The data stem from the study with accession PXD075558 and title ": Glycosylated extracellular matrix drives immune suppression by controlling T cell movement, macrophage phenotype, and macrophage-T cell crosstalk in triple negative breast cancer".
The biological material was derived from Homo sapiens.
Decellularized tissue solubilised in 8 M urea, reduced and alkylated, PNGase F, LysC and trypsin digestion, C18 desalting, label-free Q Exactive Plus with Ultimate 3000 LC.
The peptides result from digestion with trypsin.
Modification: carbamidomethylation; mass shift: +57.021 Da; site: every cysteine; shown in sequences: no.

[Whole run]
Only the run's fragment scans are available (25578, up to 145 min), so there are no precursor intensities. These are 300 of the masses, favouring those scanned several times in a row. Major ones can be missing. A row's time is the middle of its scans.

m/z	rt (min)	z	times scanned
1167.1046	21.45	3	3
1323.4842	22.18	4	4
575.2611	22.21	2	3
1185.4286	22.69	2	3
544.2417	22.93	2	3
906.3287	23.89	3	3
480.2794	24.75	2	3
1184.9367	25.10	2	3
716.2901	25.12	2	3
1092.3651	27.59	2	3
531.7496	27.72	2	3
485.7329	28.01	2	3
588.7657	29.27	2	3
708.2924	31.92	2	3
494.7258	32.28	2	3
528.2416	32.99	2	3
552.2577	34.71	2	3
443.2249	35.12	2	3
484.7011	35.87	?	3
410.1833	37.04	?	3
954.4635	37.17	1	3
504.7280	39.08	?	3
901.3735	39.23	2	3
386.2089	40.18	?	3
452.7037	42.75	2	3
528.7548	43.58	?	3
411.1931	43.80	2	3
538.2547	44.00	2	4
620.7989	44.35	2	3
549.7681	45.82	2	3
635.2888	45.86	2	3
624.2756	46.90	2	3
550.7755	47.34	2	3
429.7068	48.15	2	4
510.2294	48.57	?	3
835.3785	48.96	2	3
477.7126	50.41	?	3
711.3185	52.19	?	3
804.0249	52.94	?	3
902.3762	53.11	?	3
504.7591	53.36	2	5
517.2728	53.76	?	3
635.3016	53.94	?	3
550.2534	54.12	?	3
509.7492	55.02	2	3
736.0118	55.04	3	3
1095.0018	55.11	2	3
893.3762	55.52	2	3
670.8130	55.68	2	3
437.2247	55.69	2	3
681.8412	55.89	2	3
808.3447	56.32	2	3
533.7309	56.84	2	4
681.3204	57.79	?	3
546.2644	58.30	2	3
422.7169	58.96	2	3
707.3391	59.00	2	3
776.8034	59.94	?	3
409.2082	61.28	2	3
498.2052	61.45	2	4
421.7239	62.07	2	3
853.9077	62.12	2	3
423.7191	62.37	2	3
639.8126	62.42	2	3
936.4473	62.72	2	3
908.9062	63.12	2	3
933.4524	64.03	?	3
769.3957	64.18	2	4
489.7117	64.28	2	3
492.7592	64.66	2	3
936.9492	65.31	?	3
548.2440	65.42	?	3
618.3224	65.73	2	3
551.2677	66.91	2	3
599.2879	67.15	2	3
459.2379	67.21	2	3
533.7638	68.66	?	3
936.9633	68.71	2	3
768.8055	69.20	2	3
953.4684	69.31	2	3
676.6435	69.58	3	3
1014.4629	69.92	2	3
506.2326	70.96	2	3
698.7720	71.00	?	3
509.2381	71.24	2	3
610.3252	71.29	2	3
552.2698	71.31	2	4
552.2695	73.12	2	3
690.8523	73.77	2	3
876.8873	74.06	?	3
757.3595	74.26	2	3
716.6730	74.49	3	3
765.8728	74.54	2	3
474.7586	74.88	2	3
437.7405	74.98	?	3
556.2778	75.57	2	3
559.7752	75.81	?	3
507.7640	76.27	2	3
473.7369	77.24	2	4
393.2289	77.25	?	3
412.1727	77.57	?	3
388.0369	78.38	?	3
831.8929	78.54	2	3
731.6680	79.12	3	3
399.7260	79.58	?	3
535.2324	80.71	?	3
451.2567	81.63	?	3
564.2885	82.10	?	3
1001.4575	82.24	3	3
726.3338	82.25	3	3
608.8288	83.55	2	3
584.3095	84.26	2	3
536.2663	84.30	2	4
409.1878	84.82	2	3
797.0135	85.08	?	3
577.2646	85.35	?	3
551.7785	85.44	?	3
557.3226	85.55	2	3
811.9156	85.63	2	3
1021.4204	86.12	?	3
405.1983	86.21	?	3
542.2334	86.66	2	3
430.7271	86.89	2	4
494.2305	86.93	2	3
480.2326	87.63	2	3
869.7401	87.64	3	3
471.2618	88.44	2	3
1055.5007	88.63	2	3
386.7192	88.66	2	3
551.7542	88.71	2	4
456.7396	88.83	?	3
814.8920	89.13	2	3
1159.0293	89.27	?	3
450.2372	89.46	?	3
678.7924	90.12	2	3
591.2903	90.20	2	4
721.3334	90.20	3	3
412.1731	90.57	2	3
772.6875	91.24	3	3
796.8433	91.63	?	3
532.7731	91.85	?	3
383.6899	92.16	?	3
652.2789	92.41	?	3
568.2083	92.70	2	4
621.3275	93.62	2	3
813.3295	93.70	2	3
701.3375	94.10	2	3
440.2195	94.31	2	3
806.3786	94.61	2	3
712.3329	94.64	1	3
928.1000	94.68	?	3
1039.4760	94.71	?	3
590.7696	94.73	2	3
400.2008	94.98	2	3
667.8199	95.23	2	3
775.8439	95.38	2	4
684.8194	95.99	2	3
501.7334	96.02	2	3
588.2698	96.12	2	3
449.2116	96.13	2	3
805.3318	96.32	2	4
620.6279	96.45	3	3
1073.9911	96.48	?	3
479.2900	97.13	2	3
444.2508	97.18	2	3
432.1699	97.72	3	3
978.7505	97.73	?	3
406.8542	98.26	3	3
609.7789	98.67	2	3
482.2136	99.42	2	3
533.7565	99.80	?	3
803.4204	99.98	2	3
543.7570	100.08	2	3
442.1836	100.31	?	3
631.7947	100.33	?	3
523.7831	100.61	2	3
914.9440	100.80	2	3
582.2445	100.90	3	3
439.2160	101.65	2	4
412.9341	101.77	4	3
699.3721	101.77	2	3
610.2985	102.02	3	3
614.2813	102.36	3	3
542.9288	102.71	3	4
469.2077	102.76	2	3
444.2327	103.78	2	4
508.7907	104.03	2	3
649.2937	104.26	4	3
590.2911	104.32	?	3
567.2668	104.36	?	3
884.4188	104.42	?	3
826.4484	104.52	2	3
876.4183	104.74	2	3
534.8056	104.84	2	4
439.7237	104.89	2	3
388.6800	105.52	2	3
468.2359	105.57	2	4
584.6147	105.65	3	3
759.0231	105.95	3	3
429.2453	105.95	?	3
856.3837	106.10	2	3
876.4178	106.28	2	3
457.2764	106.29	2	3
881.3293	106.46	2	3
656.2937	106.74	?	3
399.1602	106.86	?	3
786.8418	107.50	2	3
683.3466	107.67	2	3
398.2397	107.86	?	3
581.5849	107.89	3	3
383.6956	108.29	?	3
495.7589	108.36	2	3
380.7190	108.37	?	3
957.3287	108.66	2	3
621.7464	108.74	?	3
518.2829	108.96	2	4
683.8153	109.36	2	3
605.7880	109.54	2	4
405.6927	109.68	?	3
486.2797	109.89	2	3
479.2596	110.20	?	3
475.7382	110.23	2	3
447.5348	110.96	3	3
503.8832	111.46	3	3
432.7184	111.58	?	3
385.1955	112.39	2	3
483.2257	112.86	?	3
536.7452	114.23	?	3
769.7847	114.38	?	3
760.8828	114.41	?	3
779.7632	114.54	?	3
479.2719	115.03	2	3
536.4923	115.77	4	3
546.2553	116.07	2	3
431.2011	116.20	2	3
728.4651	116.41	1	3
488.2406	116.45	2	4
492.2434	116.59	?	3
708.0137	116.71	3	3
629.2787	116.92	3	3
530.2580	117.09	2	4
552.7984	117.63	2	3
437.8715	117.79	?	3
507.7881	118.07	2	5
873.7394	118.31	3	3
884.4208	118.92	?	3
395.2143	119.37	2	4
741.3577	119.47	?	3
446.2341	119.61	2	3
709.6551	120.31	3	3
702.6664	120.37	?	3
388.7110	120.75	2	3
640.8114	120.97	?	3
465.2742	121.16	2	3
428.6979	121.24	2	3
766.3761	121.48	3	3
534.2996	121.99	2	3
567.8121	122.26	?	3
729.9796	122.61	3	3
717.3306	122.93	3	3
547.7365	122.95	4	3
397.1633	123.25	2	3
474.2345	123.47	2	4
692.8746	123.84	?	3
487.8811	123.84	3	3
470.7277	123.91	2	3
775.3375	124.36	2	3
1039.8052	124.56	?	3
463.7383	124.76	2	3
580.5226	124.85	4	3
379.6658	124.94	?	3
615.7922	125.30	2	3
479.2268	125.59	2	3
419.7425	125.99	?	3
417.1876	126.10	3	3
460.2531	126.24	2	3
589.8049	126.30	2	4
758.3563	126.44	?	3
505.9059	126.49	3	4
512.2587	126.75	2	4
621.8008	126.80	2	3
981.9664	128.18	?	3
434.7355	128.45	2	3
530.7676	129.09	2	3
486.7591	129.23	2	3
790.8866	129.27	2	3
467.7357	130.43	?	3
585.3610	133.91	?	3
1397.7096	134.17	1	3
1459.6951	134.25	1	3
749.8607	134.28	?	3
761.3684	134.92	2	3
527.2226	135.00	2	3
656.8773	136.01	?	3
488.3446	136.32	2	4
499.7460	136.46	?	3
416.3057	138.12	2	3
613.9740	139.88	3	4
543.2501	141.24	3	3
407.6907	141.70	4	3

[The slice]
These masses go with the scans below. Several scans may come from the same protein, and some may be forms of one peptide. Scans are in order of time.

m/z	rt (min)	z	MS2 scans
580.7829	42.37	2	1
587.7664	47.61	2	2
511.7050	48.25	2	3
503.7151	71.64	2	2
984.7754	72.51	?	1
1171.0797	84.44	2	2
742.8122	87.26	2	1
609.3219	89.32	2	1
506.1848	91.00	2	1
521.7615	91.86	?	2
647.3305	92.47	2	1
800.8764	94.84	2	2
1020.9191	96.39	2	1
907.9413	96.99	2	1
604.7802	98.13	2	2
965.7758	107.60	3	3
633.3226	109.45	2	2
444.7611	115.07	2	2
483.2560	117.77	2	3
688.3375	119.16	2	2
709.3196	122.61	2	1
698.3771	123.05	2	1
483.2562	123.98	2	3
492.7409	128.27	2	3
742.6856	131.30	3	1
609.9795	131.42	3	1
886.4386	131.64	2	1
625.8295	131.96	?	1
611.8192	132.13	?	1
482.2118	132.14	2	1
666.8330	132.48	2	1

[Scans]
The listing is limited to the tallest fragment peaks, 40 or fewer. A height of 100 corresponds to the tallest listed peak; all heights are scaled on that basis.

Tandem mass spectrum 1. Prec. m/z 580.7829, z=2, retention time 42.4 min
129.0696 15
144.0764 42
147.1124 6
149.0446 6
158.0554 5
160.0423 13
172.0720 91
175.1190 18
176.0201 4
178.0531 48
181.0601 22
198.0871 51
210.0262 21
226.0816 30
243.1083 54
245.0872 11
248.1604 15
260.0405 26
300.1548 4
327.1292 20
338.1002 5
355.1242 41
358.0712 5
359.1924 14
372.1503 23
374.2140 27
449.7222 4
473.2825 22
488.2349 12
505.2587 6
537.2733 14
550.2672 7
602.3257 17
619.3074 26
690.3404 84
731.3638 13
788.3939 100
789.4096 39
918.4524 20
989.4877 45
Ions assigned:
144.0764  a1
147.1124  y1
172.0720  b1
226.0816  b2-NH3
243.1083  b2
248.1604  y2
300.1548  internal AEV
355.1242  b3-NH3
359.1924  y3-H2O
372.1503  b3
488.2349  y4-NH3
505.2587  y4
619.3074  y5
690.3404  y6
789.4096  y7
918.4524  y8
989.4877  y9
Top hit: [+43.0058]-QAEVANQETK
Certainty: fairly high

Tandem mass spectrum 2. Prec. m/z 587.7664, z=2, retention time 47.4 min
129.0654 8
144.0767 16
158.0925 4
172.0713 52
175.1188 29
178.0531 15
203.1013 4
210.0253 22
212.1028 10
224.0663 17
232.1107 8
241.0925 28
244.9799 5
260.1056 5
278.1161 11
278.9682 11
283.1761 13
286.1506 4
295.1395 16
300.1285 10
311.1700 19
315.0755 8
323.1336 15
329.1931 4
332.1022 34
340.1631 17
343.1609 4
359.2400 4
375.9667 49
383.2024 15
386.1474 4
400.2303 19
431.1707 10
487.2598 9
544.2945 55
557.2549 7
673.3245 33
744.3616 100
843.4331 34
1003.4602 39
Ions assigned:
144.0767  a1
158.0925  y1-NH3
172.0713  b1
175.1188  y1
232.1107  internal CV-CO
260.1056  internal CV
286.1506  y2-NH3
315.0755  b2-NH3
332.1022  b2
383.2024  y3-NH3
400.2303  y3
431.1707  b3
487.2598  y4
673.3245  y6
744.3616  y7
843.4331  y8
1003.4602  y9
Top hit: [+43.0058]-QCVAEGSPQR
Certainty: fairly high

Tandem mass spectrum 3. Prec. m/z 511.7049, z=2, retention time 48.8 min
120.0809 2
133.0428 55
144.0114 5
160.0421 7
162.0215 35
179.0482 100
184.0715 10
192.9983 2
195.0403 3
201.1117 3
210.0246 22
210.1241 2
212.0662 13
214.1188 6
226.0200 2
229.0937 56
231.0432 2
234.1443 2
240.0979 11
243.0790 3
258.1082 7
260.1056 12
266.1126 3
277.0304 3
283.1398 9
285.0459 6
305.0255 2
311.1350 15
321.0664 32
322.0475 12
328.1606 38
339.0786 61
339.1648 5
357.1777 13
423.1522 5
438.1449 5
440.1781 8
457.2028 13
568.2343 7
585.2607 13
Ions assigned:
133.0428  imm(C(cam))
179.0482  y1
212.0662  b2-NH3
214.1188  internal NV
229.0937  b2
240.0979  internal EQ-H2O
258.1082  internal EQ
260.1056  internal VC
311.1350  b3-NH3
321.0664  y2-H2O
328.1606  b3
339.0786  y2
339.1648  internal VEQ-H2O
357.1777  internal VEQ
438.1449  y3
440.1781  b4-NH3
457.2028  b4
568.2343  b5-NH3
585.2607  b5
Top hit: NNVEQVCC
Certainty: high

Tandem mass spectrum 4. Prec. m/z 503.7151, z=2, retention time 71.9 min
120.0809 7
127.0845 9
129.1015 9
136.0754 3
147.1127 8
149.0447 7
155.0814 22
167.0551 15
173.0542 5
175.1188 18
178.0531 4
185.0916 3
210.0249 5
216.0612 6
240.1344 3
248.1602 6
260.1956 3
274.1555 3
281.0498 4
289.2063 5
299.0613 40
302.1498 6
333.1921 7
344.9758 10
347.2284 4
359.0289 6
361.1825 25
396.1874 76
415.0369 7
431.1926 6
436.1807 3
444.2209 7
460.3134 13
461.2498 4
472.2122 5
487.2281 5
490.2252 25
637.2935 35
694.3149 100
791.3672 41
Ions assigned:
120.0809  imm(F)
155.0814  internal PG
175.1188  y1
216.0612  b2
302.1498  internal PGF
361.1825  y3
396.1874  y7++
431.1926  internal PGFE
472.2122  y4-H2O
490.2252  y4
637.2935  y5
694.3149  y6
791.3672  y7
Top hit: [+43.0058]-GDPGFEGER
Certainty: fairly high

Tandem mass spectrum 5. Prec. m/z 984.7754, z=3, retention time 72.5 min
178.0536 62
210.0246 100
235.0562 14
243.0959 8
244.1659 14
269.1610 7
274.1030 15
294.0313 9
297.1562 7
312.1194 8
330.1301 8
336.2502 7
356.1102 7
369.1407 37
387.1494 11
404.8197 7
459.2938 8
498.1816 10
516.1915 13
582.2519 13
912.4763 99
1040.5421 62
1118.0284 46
Ions assigned:
243.0959  b2
244.1659  y2
274.1030  internal ESG
297.1562  internal AGAP
312.1194  b3-H2O
330.1301  b3
369.1407  b4-H2O
387.1494  b4
498.1816  b5-H2O
516.1915  b5
582.2519  internal PPGSQD
912.4763  y10
1040.5421  y12
Top hit: [+42.0106]-AESGESGGPPGSQDSAAGAEGAGAPAAAASAEPK
Certainty: low

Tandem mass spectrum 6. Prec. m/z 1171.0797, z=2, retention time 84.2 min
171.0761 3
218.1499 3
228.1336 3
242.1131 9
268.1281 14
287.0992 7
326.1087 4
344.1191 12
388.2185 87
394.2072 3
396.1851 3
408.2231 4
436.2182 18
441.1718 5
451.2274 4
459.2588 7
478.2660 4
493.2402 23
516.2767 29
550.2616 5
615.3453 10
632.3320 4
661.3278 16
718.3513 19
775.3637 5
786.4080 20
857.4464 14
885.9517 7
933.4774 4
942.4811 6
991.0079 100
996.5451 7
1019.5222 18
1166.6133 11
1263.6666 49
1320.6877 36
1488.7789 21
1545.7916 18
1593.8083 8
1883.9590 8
Ions assigned: none
Top hit: no reliable match

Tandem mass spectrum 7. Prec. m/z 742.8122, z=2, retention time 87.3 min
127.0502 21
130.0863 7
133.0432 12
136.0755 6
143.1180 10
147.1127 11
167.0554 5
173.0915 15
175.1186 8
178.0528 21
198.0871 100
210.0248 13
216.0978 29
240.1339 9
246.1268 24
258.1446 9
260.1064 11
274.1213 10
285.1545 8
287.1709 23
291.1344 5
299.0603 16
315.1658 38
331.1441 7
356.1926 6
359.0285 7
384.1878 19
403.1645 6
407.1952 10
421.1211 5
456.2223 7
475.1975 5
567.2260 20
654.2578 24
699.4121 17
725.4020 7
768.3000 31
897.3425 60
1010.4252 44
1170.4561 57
Ions assigned:
130.0863  y1-NH3
133.0432  imm(C(cam))
147.1127  y1
198.0871  b2-H2O
216.0978  b2
246.1268  internal CI-CO
258.1446  y2-H2O
260.1064  internal VC
274.1213  internal CI
287.1709  a3
315.1658  b3
331.1441  internal AVC
403.1645  internal CIE
407.1952  y3
421.1211  internal CME
475.1975  b4
567.2260  y4
654.2578  y5
768.3000  y6
897.3425  y7
1010.4252  y8
1170.4561  y9
Top hit: [+43.0058]-TAVCIENSCMEK
Certainty: fairly high

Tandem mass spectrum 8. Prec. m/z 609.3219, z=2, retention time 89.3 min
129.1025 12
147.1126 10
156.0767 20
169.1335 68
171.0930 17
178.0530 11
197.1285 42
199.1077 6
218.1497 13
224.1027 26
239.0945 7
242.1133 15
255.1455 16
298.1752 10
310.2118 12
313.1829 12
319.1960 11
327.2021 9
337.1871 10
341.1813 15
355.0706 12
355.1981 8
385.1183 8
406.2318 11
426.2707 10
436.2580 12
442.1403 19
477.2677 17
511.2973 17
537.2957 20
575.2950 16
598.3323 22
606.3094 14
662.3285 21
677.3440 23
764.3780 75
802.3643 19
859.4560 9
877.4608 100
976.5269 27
Ions assigned:
129.1025  y1-H2O
147.1126  y1
169.1335  internal PV-CO
197.1285  internal PV
218.1497  y2
224.1027  b2-H2O
242.1133  b2
310.2118  internal PVL
313.1829  a3
319.1960  y3
341.1813  b3
406.2318  y4
436.2580  b4-H2O
477.2677  y5
537.2957  y11++
606.3094  y6
677.3440  y7
764.3780  y8
859.4560  y9-H2O
877.4608  y9
976.5269  y10
Top hit: [+43.0058]-TPVLSAEASTAK
Certainty: fairly high

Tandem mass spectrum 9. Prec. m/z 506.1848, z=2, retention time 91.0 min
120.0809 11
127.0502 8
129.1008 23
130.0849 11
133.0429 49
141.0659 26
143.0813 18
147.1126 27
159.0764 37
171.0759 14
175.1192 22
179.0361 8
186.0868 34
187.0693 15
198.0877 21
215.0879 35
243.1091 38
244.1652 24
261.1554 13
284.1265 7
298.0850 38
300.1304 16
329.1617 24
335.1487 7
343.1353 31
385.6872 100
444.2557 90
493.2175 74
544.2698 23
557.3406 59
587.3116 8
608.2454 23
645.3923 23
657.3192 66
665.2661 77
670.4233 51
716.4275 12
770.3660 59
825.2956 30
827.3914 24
Ions assigned:
133.0429  imm(C(cam))
159.0764  a2
175.1192  y1
187.0693  b2
335.1487  y2
493.2175  y4
608.2454  y5
665.2661  y6
825.2956  y7
Top hit: DACGN[+0.9840]GTCR
Certainty: high

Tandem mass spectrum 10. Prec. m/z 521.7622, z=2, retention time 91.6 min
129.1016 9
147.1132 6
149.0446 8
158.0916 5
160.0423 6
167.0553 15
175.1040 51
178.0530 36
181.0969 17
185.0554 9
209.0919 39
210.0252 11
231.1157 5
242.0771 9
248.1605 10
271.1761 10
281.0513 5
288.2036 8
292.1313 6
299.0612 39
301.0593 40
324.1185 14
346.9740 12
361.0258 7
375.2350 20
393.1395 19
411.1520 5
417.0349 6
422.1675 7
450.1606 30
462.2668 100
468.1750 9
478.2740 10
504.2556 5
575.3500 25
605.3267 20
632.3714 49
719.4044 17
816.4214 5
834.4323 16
Ions assigned:
158.0916  y1-NH3
181.0969  a2
209.0919  b2
271.1761  y2-NH3
288.2036  y2
324.1185  b3
375.2350  y3
393.1395  b4-H2O
411.1520  b4
450.1606  b5-H2O
462.2668  y4
468.1750  b5
575.3500  y5
632.3714  y6
719.4044  y7
816.4214  y8-H2O
834.4323  y8
Top hit: [-17.0265]-QPDSGISSIR
Certainty: high

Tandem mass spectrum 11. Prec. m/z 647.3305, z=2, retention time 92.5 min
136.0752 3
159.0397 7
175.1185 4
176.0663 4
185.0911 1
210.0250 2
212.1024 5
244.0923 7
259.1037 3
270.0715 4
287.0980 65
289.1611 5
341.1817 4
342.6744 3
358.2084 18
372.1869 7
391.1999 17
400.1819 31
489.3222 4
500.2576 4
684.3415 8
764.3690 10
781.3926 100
Ions assigned:
159.0397  b1
175.1185  y1
185.0911  internal PS
212.1024  internal PN
259.1037  a2
270.0715  b2-NH3
287.0980  b2
289.1611  y2
342.6744  y6++
372.1869  a3
391.1999  y7++
400.1819  b3
500.2576  y4
684.3415  y6
764.3690  y7-NH3
781.3926  y7
Top hit: [+43.0058]-DQLLPPSPNNR
Certainty: fairly high

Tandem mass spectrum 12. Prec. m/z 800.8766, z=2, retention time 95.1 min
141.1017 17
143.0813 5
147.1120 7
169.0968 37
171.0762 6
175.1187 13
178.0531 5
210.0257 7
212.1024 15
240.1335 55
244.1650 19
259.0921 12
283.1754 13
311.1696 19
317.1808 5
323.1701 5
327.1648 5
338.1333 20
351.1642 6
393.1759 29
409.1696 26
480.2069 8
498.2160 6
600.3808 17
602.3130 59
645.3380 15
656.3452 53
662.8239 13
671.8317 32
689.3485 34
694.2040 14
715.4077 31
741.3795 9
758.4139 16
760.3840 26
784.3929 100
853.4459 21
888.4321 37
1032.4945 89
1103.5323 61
Ions assigned:
141.1017  internal PA-CO
143.0813  internal AA
147.1120  y1
169.0968  internal PA
240.1335  internal PAA
259.0921  b2
311.1696  internal PAAA
327.1648  internal AASP
338.1333  b3-H2O
409.1696  b4-H2O
480.2069  b5-H2O
498.2160  b5
602.3130  y6
662.8239  y16-H2O++
671.8317  y16++
689.3485  y7
760.3840  y8
888.4321  y10
1032.4945  y12
1103.5323  y13
Top hit: EEPAAAGSGAASPSAAEK
Certainty: fairly high

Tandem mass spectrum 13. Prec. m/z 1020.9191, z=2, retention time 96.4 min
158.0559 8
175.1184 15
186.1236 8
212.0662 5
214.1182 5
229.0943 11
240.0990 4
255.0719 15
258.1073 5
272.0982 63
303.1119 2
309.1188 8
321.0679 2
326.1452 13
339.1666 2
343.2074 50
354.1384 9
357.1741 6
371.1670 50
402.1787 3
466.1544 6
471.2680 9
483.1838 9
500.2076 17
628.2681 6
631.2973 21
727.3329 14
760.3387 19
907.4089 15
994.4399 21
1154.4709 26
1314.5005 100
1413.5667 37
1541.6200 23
Ions assigned:
158.0559  b1
175.1184  y1
186.1236  internal NV-CO
214.1182  internal NV
240.0990  internal EQ-H2O
255.0719  b2-NH3
258.1073  internal EQ
272.0982  b2
321.0679  internal CC
339.1666  internal VEQ-H2O
343.2074  y3
354.1384  b3-NH3
357.1741  internal VEQ
371.1670  b3
471.2680  y4
483.1838  b4-NH3
500.2076  b4
628.2681  b5
631.2973  y5
727.3329  b6
760.3387  y6
907.4089  y7
994.4399  y8
1154.4709  y9
1314.5005  y10
1413.5667  y11
1541.6200  y12
Top hit: [+43.0058]-NNVEQVCCSFECQPAR
Certainty: fairly high

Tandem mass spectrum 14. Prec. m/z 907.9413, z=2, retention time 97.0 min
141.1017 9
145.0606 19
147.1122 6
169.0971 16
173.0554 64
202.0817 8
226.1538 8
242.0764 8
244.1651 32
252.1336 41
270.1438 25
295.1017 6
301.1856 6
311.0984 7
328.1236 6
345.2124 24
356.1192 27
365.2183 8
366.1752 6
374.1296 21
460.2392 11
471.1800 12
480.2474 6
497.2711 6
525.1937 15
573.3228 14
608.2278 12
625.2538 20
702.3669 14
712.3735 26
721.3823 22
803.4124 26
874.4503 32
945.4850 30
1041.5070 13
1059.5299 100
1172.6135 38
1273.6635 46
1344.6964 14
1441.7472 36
Ions assigned:
141.1017  internal PA-CO
145.0606  a1
147.1122  y1
169.0971  internal PA
173.0554  b1
202.0817  internal SN
226.1538  y2-H2O
242.0764  b2-H2O
244.1651  y2
252.1336  internal PAT-H2O
270.1438  internal PAT
345.2124  y3
356.1192  b3-H2O
374.1296  b3
460.2392  y4
471.1800  b4
497.2711  internal PATIN
525.1937  b5-NH3
573.3228  y5
625.2538  b6-H2O
702.3669  y6
712.3735  y14-H2O++
721.3823  y14++
803.4124  y7
874.4503  y8
945.4850  y9
1059.5299  y10
1172.6135  y11
1273.6635  y12
1344.6964  y13
1441.7472  y14
Top hit: [+43.0058]-ESNPATINAATELDTPK
Certainty: fairly high

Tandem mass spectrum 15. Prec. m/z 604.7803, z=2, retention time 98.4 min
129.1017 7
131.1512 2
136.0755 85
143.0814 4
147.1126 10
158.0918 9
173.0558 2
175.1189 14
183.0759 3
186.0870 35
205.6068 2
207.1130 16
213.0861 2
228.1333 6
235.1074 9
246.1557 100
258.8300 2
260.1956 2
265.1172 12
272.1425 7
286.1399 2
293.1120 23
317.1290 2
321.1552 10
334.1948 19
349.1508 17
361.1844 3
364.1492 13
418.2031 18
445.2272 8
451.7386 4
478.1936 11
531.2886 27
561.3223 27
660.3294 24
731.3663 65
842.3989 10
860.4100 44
Ions assigned:
136.0755  imm(Y)
158.0918  a2
173.0558  internal GD
175.1189  y1
186.0870  b2
207.1130  internal AY-CO
235.1074  internal AY
246.1557  y2
265.1172  internal YE-CO
286.1399  internal LGD
293.1120  internal YE
321.1552  a3
349.1508  b3
361.1844  y3
364.1492  internal AYE
418.2031  y4
478.1936  b4
531.2886  y5
660.3294  y6
731.3663  y7
842.3989  y8-H2O
860.4100  y8
Top hit: [+43.0058]-AAYEAELGDAR
Certainty: fairly high

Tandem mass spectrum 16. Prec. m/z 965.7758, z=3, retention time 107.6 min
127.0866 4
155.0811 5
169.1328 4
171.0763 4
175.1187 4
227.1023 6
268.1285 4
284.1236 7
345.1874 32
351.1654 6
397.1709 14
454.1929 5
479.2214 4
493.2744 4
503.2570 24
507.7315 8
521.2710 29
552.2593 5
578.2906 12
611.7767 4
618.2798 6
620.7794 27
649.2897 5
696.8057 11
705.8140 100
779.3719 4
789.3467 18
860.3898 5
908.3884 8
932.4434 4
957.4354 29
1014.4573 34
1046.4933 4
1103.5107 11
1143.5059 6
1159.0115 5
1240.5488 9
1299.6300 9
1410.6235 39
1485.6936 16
Ions assigned:
127.0866  a2
155.0811  b2
171.0763  internal P[+15.9949]G
175.1187  y1
227.1023  internal PE
268.1285  b3
284.1236  internal GPE
345.1874  y3
397.1709  internal EP[+15.9949]GP
454.1929  internal P[+15.9949]GPEG
479.2214  y10++
493.2744  a6
503.2570  y5
507.7315  y11++
521.2710  b6
578.2906  b7
611.7767  y13-H2O++
618.2798  y6
620.7794  y13++
649.2897  y14++
696.8057  y15-H2O++
705.8140  y15++
789.3467  y8
860.3898  y9
932.4434  b11
957.4354  y10
1014.4573  y11
1046.4933  b12
1103.5107  b13
1143.5059  y12
1240.5488  y13
1299.6300  b15
1410.6235  y15
1485.6936  b17
Top hit: GPP[+15.9949]GPVGPP[+15.9949]GSNGPVGEP[+15.9949]GPEGPAGNDGTP[+15.9949]GR
Certainty: medium

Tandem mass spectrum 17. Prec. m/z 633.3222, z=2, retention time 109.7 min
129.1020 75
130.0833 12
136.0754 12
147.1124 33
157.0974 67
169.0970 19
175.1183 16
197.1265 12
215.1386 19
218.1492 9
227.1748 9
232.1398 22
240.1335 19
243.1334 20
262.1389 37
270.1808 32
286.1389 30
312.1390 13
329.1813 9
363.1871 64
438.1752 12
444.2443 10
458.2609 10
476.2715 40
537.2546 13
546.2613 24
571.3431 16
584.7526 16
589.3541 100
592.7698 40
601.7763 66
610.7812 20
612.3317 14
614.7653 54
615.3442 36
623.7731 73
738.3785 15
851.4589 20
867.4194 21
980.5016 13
Ions assigned:
129.1020  a1
136.0754  imm(Y)
147.1124  y1
157.0974  b1
218.1492  y2
286.1389  b2
329.1813  y3-NH3
738.3785  y6
867.4194  y7
980.5016  y8
Top hit: [+43.0058]-LELEQTYQAK
Certainty: fairly high

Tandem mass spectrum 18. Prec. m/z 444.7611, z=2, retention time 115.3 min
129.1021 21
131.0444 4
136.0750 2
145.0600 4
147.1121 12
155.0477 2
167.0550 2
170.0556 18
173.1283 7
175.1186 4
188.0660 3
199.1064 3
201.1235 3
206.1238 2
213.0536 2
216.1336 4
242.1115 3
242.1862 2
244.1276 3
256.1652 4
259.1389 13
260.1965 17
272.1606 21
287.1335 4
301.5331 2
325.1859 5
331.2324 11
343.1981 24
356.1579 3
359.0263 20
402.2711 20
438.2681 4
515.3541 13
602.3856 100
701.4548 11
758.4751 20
Ions assigned:
129.1021  y1-H2O
131.0444  b1
147.1121  y1
170.0556  b2-H2O
173.1283  internal SL-CO
188.0660  b2
201.1235  internal SL
242.1862  y2-H2O
244.1276  internal GVS
256.1652  internal LAA
259.1389  a3
260.1965  y2
272.1606  internal SLA
287.1335  b3
331.2324  y3
343.1981  internal SLAA
356.1579  b4-H2O
402.2711  y4
515.3541  y5
602.3856  y6
701.4548  y7
758.4751  y8
Top hit: [+43.0058]-SGVSLAALK
Certainty: fairly high

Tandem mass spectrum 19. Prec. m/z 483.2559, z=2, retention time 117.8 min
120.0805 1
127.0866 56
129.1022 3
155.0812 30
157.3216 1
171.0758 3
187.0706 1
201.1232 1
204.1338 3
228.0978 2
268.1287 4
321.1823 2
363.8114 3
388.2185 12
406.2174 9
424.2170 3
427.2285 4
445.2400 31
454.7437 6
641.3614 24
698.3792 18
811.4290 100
Ions assigned:
127.0866  a2
129.1022  y1-H2O
155.0812  b2
171.0758  internal P[+15.9949]G
204.1338  y2
268.1287  b3
321.1823  y7++
388.2185  y4
406.2174  y9++
424.2170  internal P[+15.9949]GPVG
427.2285  y5-H2O
445.2400  y5
454.7437  y10++
641.3614  y7
698.3792  y8
811.4290  y9
Top hit: GPP[+15.9949]GPVGPSGK
Certainty: fairly high

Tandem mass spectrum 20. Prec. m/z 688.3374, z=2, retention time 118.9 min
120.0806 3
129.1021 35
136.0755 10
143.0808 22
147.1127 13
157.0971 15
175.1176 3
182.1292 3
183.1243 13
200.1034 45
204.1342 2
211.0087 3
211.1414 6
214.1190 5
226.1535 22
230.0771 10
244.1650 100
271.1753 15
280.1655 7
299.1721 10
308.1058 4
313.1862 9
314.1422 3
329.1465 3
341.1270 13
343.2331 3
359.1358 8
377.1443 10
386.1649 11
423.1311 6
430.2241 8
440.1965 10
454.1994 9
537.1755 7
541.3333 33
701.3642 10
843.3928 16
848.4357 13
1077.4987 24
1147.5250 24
Ions assigned:
120.0806  imm(F)
129.1021  y1-H2O
143.0808  b1
147.1127  y1
157.0971  internal GV
200.1034  b2
214.1190  internal VN
226.1535  y2-H2O
230.0771  internal ND
244.1650  y2
271.1753  a3
299.1721  b3
308.1058  internal FC
329.1465  internal VND
341.1270  internal CPT-H2O
343.2331  y3
359.1358  internal CPT
377.1443  internal NDF
386.1649  internal GVND
423.1311  internal DFC
537.1755  internal NDFC
541.3333  y5
701.3642  y6
848.4357  y7
1077.4987  y9
Top hit: [+43.0058]-VGVNDFCPTVPK
Certainty: fairly high

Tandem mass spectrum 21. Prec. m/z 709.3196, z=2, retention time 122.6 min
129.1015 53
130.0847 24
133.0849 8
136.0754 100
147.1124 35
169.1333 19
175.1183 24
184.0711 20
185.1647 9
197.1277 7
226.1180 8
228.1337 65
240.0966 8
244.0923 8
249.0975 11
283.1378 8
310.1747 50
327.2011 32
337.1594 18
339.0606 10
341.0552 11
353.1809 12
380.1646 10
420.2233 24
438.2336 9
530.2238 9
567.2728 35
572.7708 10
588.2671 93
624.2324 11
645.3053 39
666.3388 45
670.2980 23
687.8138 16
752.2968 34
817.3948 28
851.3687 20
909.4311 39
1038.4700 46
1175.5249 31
Ions assigned:
129.1015  y1-H2O
130.0847  y1-NH3
136.0754  imm(Y)
147.1124  y1
228.1337  internal QV
244.0923  internal DQ
310.1747  y2
380.1646  b3
420.2233  y3-H2O
438.2336  y3
567.2728  y4
588.2671  y9++
624.2324  b5
666.3388  y5
752.2968  b6
851.3687  b7
909.4311  y7
1038.4700  y8
1175.5249  y9
Top hit: [+43.0058]-AQHEDQVEQYK
Certainty: fairly high

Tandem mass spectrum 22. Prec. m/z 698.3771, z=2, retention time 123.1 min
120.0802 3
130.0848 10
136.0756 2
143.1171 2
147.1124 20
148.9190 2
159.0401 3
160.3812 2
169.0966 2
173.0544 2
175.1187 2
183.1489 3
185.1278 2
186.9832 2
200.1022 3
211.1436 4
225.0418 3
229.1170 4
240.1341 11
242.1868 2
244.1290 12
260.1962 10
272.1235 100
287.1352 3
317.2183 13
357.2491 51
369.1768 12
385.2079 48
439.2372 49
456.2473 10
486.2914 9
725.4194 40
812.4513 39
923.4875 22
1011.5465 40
Ions assigned:
130.0848  y1-NH3
147.1124  y1
159.0401  b1
169.0966  internal PA
183.1489  internal PL-CO
185.1278  internal LA
200.1022  internal AQ
211.1436  internal PL
240.1341  internal PAA
242.1868  y2-H2O
244.1290  a2
260.1962  y2
272.1235  b2
287.1352  internal AQS
357.2491  y3
369.1768  internal PAAE
385.2079  b3
456.2473  b4
486.2914  y4
725.4194  y7
812.4513  y8
923.4875  y9-NH3
1011.5465  y10
Top hit: [+43.0058]-DILAQSPAAEPLK
Certainty: fairly high

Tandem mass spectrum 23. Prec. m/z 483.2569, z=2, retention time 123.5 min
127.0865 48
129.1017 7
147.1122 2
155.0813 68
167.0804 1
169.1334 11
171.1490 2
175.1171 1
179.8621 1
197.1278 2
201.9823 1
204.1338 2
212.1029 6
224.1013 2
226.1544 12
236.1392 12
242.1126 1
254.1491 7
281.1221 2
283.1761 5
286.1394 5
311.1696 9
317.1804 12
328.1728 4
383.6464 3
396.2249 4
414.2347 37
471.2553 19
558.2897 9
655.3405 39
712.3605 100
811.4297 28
Ions assigned:
127.0865  a2
129.1017  y1-H2O
147.1122  y1
155.0813  b2
169.1334  internal PV-CO
197.1278  internal PV
204.1338  y2
224.1013  internal GPS-H2O
226.1544  a3
236.1392  b3-H2O
242.1126  internal GPS
254.1491  b3
283.1761  a4
311.1696  b4
317.1804  y3
328.1728  y7++
396.2249  y4-H2O
414.2347  y4
471.2553  y5
558.2897  y6
655.3405  y7
712.3605  y8
811.4297  y9
Top hit: GPVGPSGPP[+15.9949]GK
Certainty: medium

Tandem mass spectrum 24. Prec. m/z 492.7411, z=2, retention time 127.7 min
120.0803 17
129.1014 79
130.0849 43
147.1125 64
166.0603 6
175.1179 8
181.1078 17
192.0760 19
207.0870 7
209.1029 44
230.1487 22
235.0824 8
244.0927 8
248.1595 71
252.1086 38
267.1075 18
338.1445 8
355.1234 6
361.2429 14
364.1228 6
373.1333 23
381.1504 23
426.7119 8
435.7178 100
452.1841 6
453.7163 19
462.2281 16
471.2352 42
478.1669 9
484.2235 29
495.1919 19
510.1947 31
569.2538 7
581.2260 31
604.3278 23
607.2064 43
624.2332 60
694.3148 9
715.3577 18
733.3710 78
Ions assigned:
129.1014  y1-H2O
130.0849  y1-NH3
147.1125  y1
230.1487  y2-H2O
244.0927  internal EN
248.1595  y2
252.1086  b2
267.1075  internal HE
355.1234  internal ENE-H2O
361.2429  y3
373.1333  internal ENE
381.1504  b3
426.7119  y7-H2O++
435.7178  y7++
478.1669  b4-NH3
484.2235  prec-NH3++
495.1919  b4
510.1947  internal HENE
604.3278  y5
607.2064  b5-NH3
624.2332  b5
715.3577  y6-H2O
733.3710  y6
Top hit: [+43.0058]-AHENEITK
Certainty: fairly high

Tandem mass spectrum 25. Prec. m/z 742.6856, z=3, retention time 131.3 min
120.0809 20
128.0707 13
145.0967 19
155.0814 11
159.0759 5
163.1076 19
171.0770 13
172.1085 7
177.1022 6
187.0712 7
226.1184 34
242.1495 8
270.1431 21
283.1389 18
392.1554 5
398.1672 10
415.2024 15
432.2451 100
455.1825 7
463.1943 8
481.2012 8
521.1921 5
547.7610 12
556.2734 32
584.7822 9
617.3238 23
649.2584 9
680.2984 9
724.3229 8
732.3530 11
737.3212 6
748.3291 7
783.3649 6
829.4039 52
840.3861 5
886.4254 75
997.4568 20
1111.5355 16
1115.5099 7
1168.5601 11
Ions assigned: none
Top hit: unknown

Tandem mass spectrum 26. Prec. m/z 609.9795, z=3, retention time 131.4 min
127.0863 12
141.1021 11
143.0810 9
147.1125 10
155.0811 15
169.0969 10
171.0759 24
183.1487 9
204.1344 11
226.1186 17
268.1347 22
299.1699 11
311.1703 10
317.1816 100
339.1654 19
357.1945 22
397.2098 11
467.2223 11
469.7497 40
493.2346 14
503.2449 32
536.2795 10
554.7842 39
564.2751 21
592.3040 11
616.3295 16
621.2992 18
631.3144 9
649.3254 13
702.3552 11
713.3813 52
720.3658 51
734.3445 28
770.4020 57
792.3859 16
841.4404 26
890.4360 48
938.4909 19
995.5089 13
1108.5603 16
Ions assigned:
127.0863  internal GP-CO
141.1021  internal PA-CO
143.0810  internal P[+15.9949]G-CO
147.1125  y1
155.0811  internal GP
169.0969  internal PA
171.0759  internal P[+15.9949]G
204.1344  y2
226.1186  internal GPA
299.1699  y3-H2O
317.1816  y3
339.1654  internal P[+15.9949]GPA
357.1945  y7++
397.2098  internal PLGE
467.2223  internal P[+15.9949]GPAGA
469.7497  y10++
503.2449  y5
554.7842  y12++
592.3040  b7
616.3295  y6
631.3144  b8-H2O
649.3254  b8
702.3552  b9-H2O
713.3813  y7
720.3658  b9
770.4020  y8
841.4404  y9
890.4360  b11
938.4909  y10
995.5089  y11
1108.5603  y12
Top hit: VGPP[+15.9949]GPAGAP[+15.9949]GPAGPLGEP[+15.9949]GK
Certainty: medium

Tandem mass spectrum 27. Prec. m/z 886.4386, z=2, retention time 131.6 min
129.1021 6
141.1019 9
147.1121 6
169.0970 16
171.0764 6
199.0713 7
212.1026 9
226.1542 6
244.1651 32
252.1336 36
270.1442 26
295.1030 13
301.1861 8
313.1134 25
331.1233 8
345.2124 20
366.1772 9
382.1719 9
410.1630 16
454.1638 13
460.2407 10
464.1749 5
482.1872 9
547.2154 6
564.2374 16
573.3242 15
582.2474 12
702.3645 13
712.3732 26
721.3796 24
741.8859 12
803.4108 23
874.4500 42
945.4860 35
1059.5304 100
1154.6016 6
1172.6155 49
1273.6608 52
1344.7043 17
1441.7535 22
Compared with scan 14, this peptide measures about 43.01 Da lighter. Recurring here: that scan's y8, y9, y10, y11, y12, y13, y14 and y14++. Shifted by that mass: scan 14's b3 to 331.1233.
Ions assigned:
129.1021  y1-H2O
141.1019  internal PA-CO
147.1121  y1
169.0970  internal PA
199.0713  b2-H2O
212.1026  internal NP
226.1542  y2-H2O
244.1651  y2
252.1336  internal PAT-H2O
270.1442  internal PAT
313.1134  b3-H2O
331.1233  b3
345.2124  y3
410.1630  b4-H2O
460.2407  y4
482.1872  b5-NH3
573.3242  y5
582.2474  b6-H2O
702.3645  y6
712.3732  y14-H2O++
721.3796  y14++
803.4108  y7
874.4500  y8
945.4860  y9
1059.5304  y10
1154.6016  y11-H2O
1172.6155  y11
1273.6608  y12
1344.7043  y13
1441.7535  y14
Top hit: ESNPATINAATELDTPK
Certainty: high

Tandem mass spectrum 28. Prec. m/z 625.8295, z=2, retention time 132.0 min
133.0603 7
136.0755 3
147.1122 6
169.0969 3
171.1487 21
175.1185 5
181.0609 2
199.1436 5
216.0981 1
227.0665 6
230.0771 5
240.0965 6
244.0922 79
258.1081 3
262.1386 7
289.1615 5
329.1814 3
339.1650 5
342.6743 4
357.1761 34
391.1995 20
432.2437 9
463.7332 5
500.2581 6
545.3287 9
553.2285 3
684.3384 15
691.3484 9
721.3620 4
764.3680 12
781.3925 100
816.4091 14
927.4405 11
Compared with scan 11, this peptide measures about 43.00 Da lighter. Shared peaks include scan 11's y1, y2, y4, y6, y6++, y7 and y7++. Shifted by that mass: scan 11's b2 to 244.0922, b3 to 357.1761.
Ions assigned:
175.1185  y1
216.0981  a2
227.0665  b2-NH3
244.0922  b2
289.1615  y2
329.1814  a3
339.1650  b3-H2O
342.6743  y6++
357.1761  b3
391.1995  y7++
500.2581  y4
684.3384  y6
764.3680  y7-NH3
781.3925  y7
Top hit: DQLLPPSPNNR
Certainty: high

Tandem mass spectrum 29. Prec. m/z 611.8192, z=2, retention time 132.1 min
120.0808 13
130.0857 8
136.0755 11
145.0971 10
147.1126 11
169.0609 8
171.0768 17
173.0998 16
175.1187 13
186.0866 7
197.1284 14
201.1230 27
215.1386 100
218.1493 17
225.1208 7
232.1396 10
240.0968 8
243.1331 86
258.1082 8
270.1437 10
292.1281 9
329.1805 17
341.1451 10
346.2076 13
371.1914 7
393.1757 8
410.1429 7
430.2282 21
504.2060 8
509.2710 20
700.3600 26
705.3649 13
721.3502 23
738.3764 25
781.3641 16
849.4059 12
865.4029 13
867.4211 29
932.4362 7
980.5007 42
Against scan 17, this peptide measures about 43.01 Da lighter. The peaks in common include that scan's y1, y2, y6, y7 and y8. Moved by the same mass: that scan's b2 to 243.1331.
Ions assigned:
130.0857  y1-NH3
136.0755  imm(Y)
147.1126  y1
201.1230  y2-NH3
215.1386  a2
218.1493  y2
225.1208  b2-H2O
240.0968  internal EQ-H2O
243.1331  b2
258.1082  internal EQ
292.1281  internal YQ
329.1805  y3-NH3
346.2076  y3
371.1914  internal LEQ
393.1757  internal QTY
509.2710  y4
721.3502  y6-NH3
738.3764  y6
849.4059  y7-H2O
867.4211  y7
980.5007  y8
Top hit: LELEQTYQAK
Certainty: high

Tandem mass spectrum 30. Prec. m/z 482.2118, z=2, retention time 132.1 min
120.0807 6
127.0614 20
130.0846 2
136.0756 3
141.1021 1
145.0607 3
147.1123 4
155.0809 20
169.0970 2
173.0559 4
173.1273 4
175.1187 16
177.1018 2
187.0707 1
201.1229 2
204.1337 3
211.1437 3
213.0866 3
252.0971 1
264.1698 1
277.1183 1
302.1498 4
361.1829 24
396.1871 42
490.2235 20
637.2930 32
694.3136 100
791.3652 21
Relative to scan 4, this peptide measures about 43.01 Da lighter. Shared peaks include that scan's y1, y3, y4, y5, y6, y7 and y7++. Shifted by that mass: that scan's b2 to 173.0559.
Ions assigned:
120.0807  imm(F)
145.0607  a2
155.0809  internal PG
173.0559  b2
175.1187  y1
187.0707  internal EG
213.0866  internal DP
252.0971  b3-H2O
277.1183  internal FE
302.1498  internal PGF
361.1829  y3
396.1871  y7++
490.2235  y4
637.2930  y5
694.3136  y6
791.3652  y7
Top hit: GDPGFEGER
Certainty: high

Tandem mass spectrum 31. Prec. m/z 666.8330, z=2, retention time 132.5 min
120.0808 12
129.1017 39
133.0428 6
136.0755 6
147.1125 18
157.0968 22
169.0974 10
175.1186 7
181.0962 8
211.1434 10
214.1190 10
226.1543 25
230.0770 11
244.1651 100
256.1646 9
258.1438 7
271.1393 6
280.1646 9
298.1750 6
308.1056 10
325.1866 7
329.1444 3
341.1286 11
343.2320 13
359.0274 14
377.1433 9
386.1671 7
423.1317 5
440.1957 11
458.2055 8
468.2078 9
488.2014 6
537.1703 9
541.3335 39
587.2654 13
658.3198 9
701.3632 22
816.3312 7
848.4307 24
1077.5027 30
Against scan 20, this peptide measures about 43.01 Da lighter. Shared peaks include scan 20's y1, y2, y3, y5, y6, y7 and y9. Shifted by that mass: that scan's b2 to 157.0968, b3 to 256.1646.
Ions assigned:
120.0808  imm(F)
129.1017  a2
133.0428  imm(C(cam))
147.1125  y1
157.0968  b2
214.1190  internal VN
226.1543  y2-H2O
230.0770  internal ND
244.1651  y2
256.1646  b3
271.1393  internal GVN
280.1646  internal PTV-H2O
298.1750  internal PTV
308.1056  internal FC
329.1444  internal VND
343.2320  y3
377.1433  internal NDF
386.1671  internal GVND
423.1317  internal DFC
458.2055  internal CPTV
468.2078  b5-NH3
541.3335  y5
658.3198  prec-NH3++
701.3632  y6
848.4307  y7
1077.5027  y9
Top hit: VGVNDFCPTVPK
Certainty: high

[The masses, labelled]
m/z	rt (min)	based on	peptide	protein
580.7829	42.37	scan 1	[+43.0058]-QAEVANQETK	HMGN1
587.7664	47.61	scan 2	[+43.0058]-QCVAEGSPQR	NID1
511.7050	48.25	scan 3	NNVEQVCC	COL6A1
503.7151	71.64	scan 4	[+43.0058]-GDPGFEGER	COL6A1
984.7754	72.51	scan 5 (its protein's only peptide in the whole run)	[+42.0106]-AESGESGGPPGSQDSAAGAEGAGAPAAAASAEPK (uncertain)	UBQLN1, if the peptide is right (rests on one peptide)
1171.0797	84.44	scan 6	unknown	-
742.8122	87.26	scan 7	[+43.0058]-TAVCIENSCMEK	POSTN
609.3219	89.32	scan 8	[+43.0058]-TPVLSAEASTAK	TNC
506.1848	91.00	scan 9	DACGN[+0.9840]GTCR	FBN1
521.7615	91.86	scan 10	[-17.0265]-QPDSGISSIR	RPN1
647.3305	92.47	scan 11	[+43.0058]-DQLLPPSPNNR	COL6A1
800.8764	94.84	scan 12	EEPAAAGSGAASPSAAEK	MARCKS
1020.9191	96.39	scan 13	[+43.0058]-NNVEQVCCSFECQPAR	COL6A1
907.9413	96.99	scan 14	[+43.0058]-ESNPATINAATELDTPK	TNC
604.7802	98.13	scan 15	[+43.0058]-AAYEAELGDAR	LMNA
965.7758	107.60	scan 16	GPP[+15.9949]GPVGPP[+15.9949]GSNGPVGEP[+15.9949]GPEGPAGNDGTP[+15.9949]GR (uncertain)	COL5A2, if the peptide is right
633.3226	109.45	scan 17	[+43.0058]-LELEQTYQAK	LMNB2
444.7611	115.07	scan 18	[+43.0058]-SGVSLAALK	H1-4 (or a close relative)
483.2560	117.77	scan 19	GPP[+15.9949]GPVGPSGK	COL5A2 (or a close relative)
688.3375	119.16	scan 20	[+43.0058]-VGVNDFCPTVPK	ASPN
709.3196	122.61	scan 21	[+43.0058]-AQHEDQVEQYK	LMNA
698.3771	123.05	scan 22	[+43.0058]-DILAQSPAAEPLK	LAMB1
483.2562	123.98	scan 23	GPVGPSGPP[+15.9949]GK (uncertain)	COL3A1, if the peptide is right
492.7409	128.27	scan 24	[+43.0058]-AHENEITK	DCN
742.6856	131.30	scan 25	unknown	-
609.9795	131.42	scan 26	VGPP[+15.9949]GPAGAP[+15.9949]GPAGPLGEP[+15.9949]GK (uncertain)	COL5A2, if the peptide is right
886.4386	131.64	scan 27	ESNPATINAATELDTPK	TNC
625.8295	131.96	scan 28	DQLLPPSPNNR	COL6A1
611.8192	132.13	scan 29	LELEQTYQAK	LMNB2
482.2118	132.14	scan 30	GDPGFEGER	COL6A1
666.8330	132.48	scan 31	VGVNDFCPTVPK	ASPN

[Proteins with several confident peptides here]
- Scans 3, 4, 11, 13, 28 and 30: 4 peptides of Collagen alpha-1(VI) chain (COL6A1, P12109). These scans cover residues 241-256, 263-271 and 712-722 of its 1028 residues.
- Scans 8, 14 and 27: 2 peptides of Tenascin (TNC, P24821). These scans cover residues 973-989 and 1426-1437 of its 2201 residues.
- Scans 15 and 21: 2 peptides of Prelamin-A/C (LMNA, P02545). These scans cover residues 79-89 and 250-260 of its 664 residues.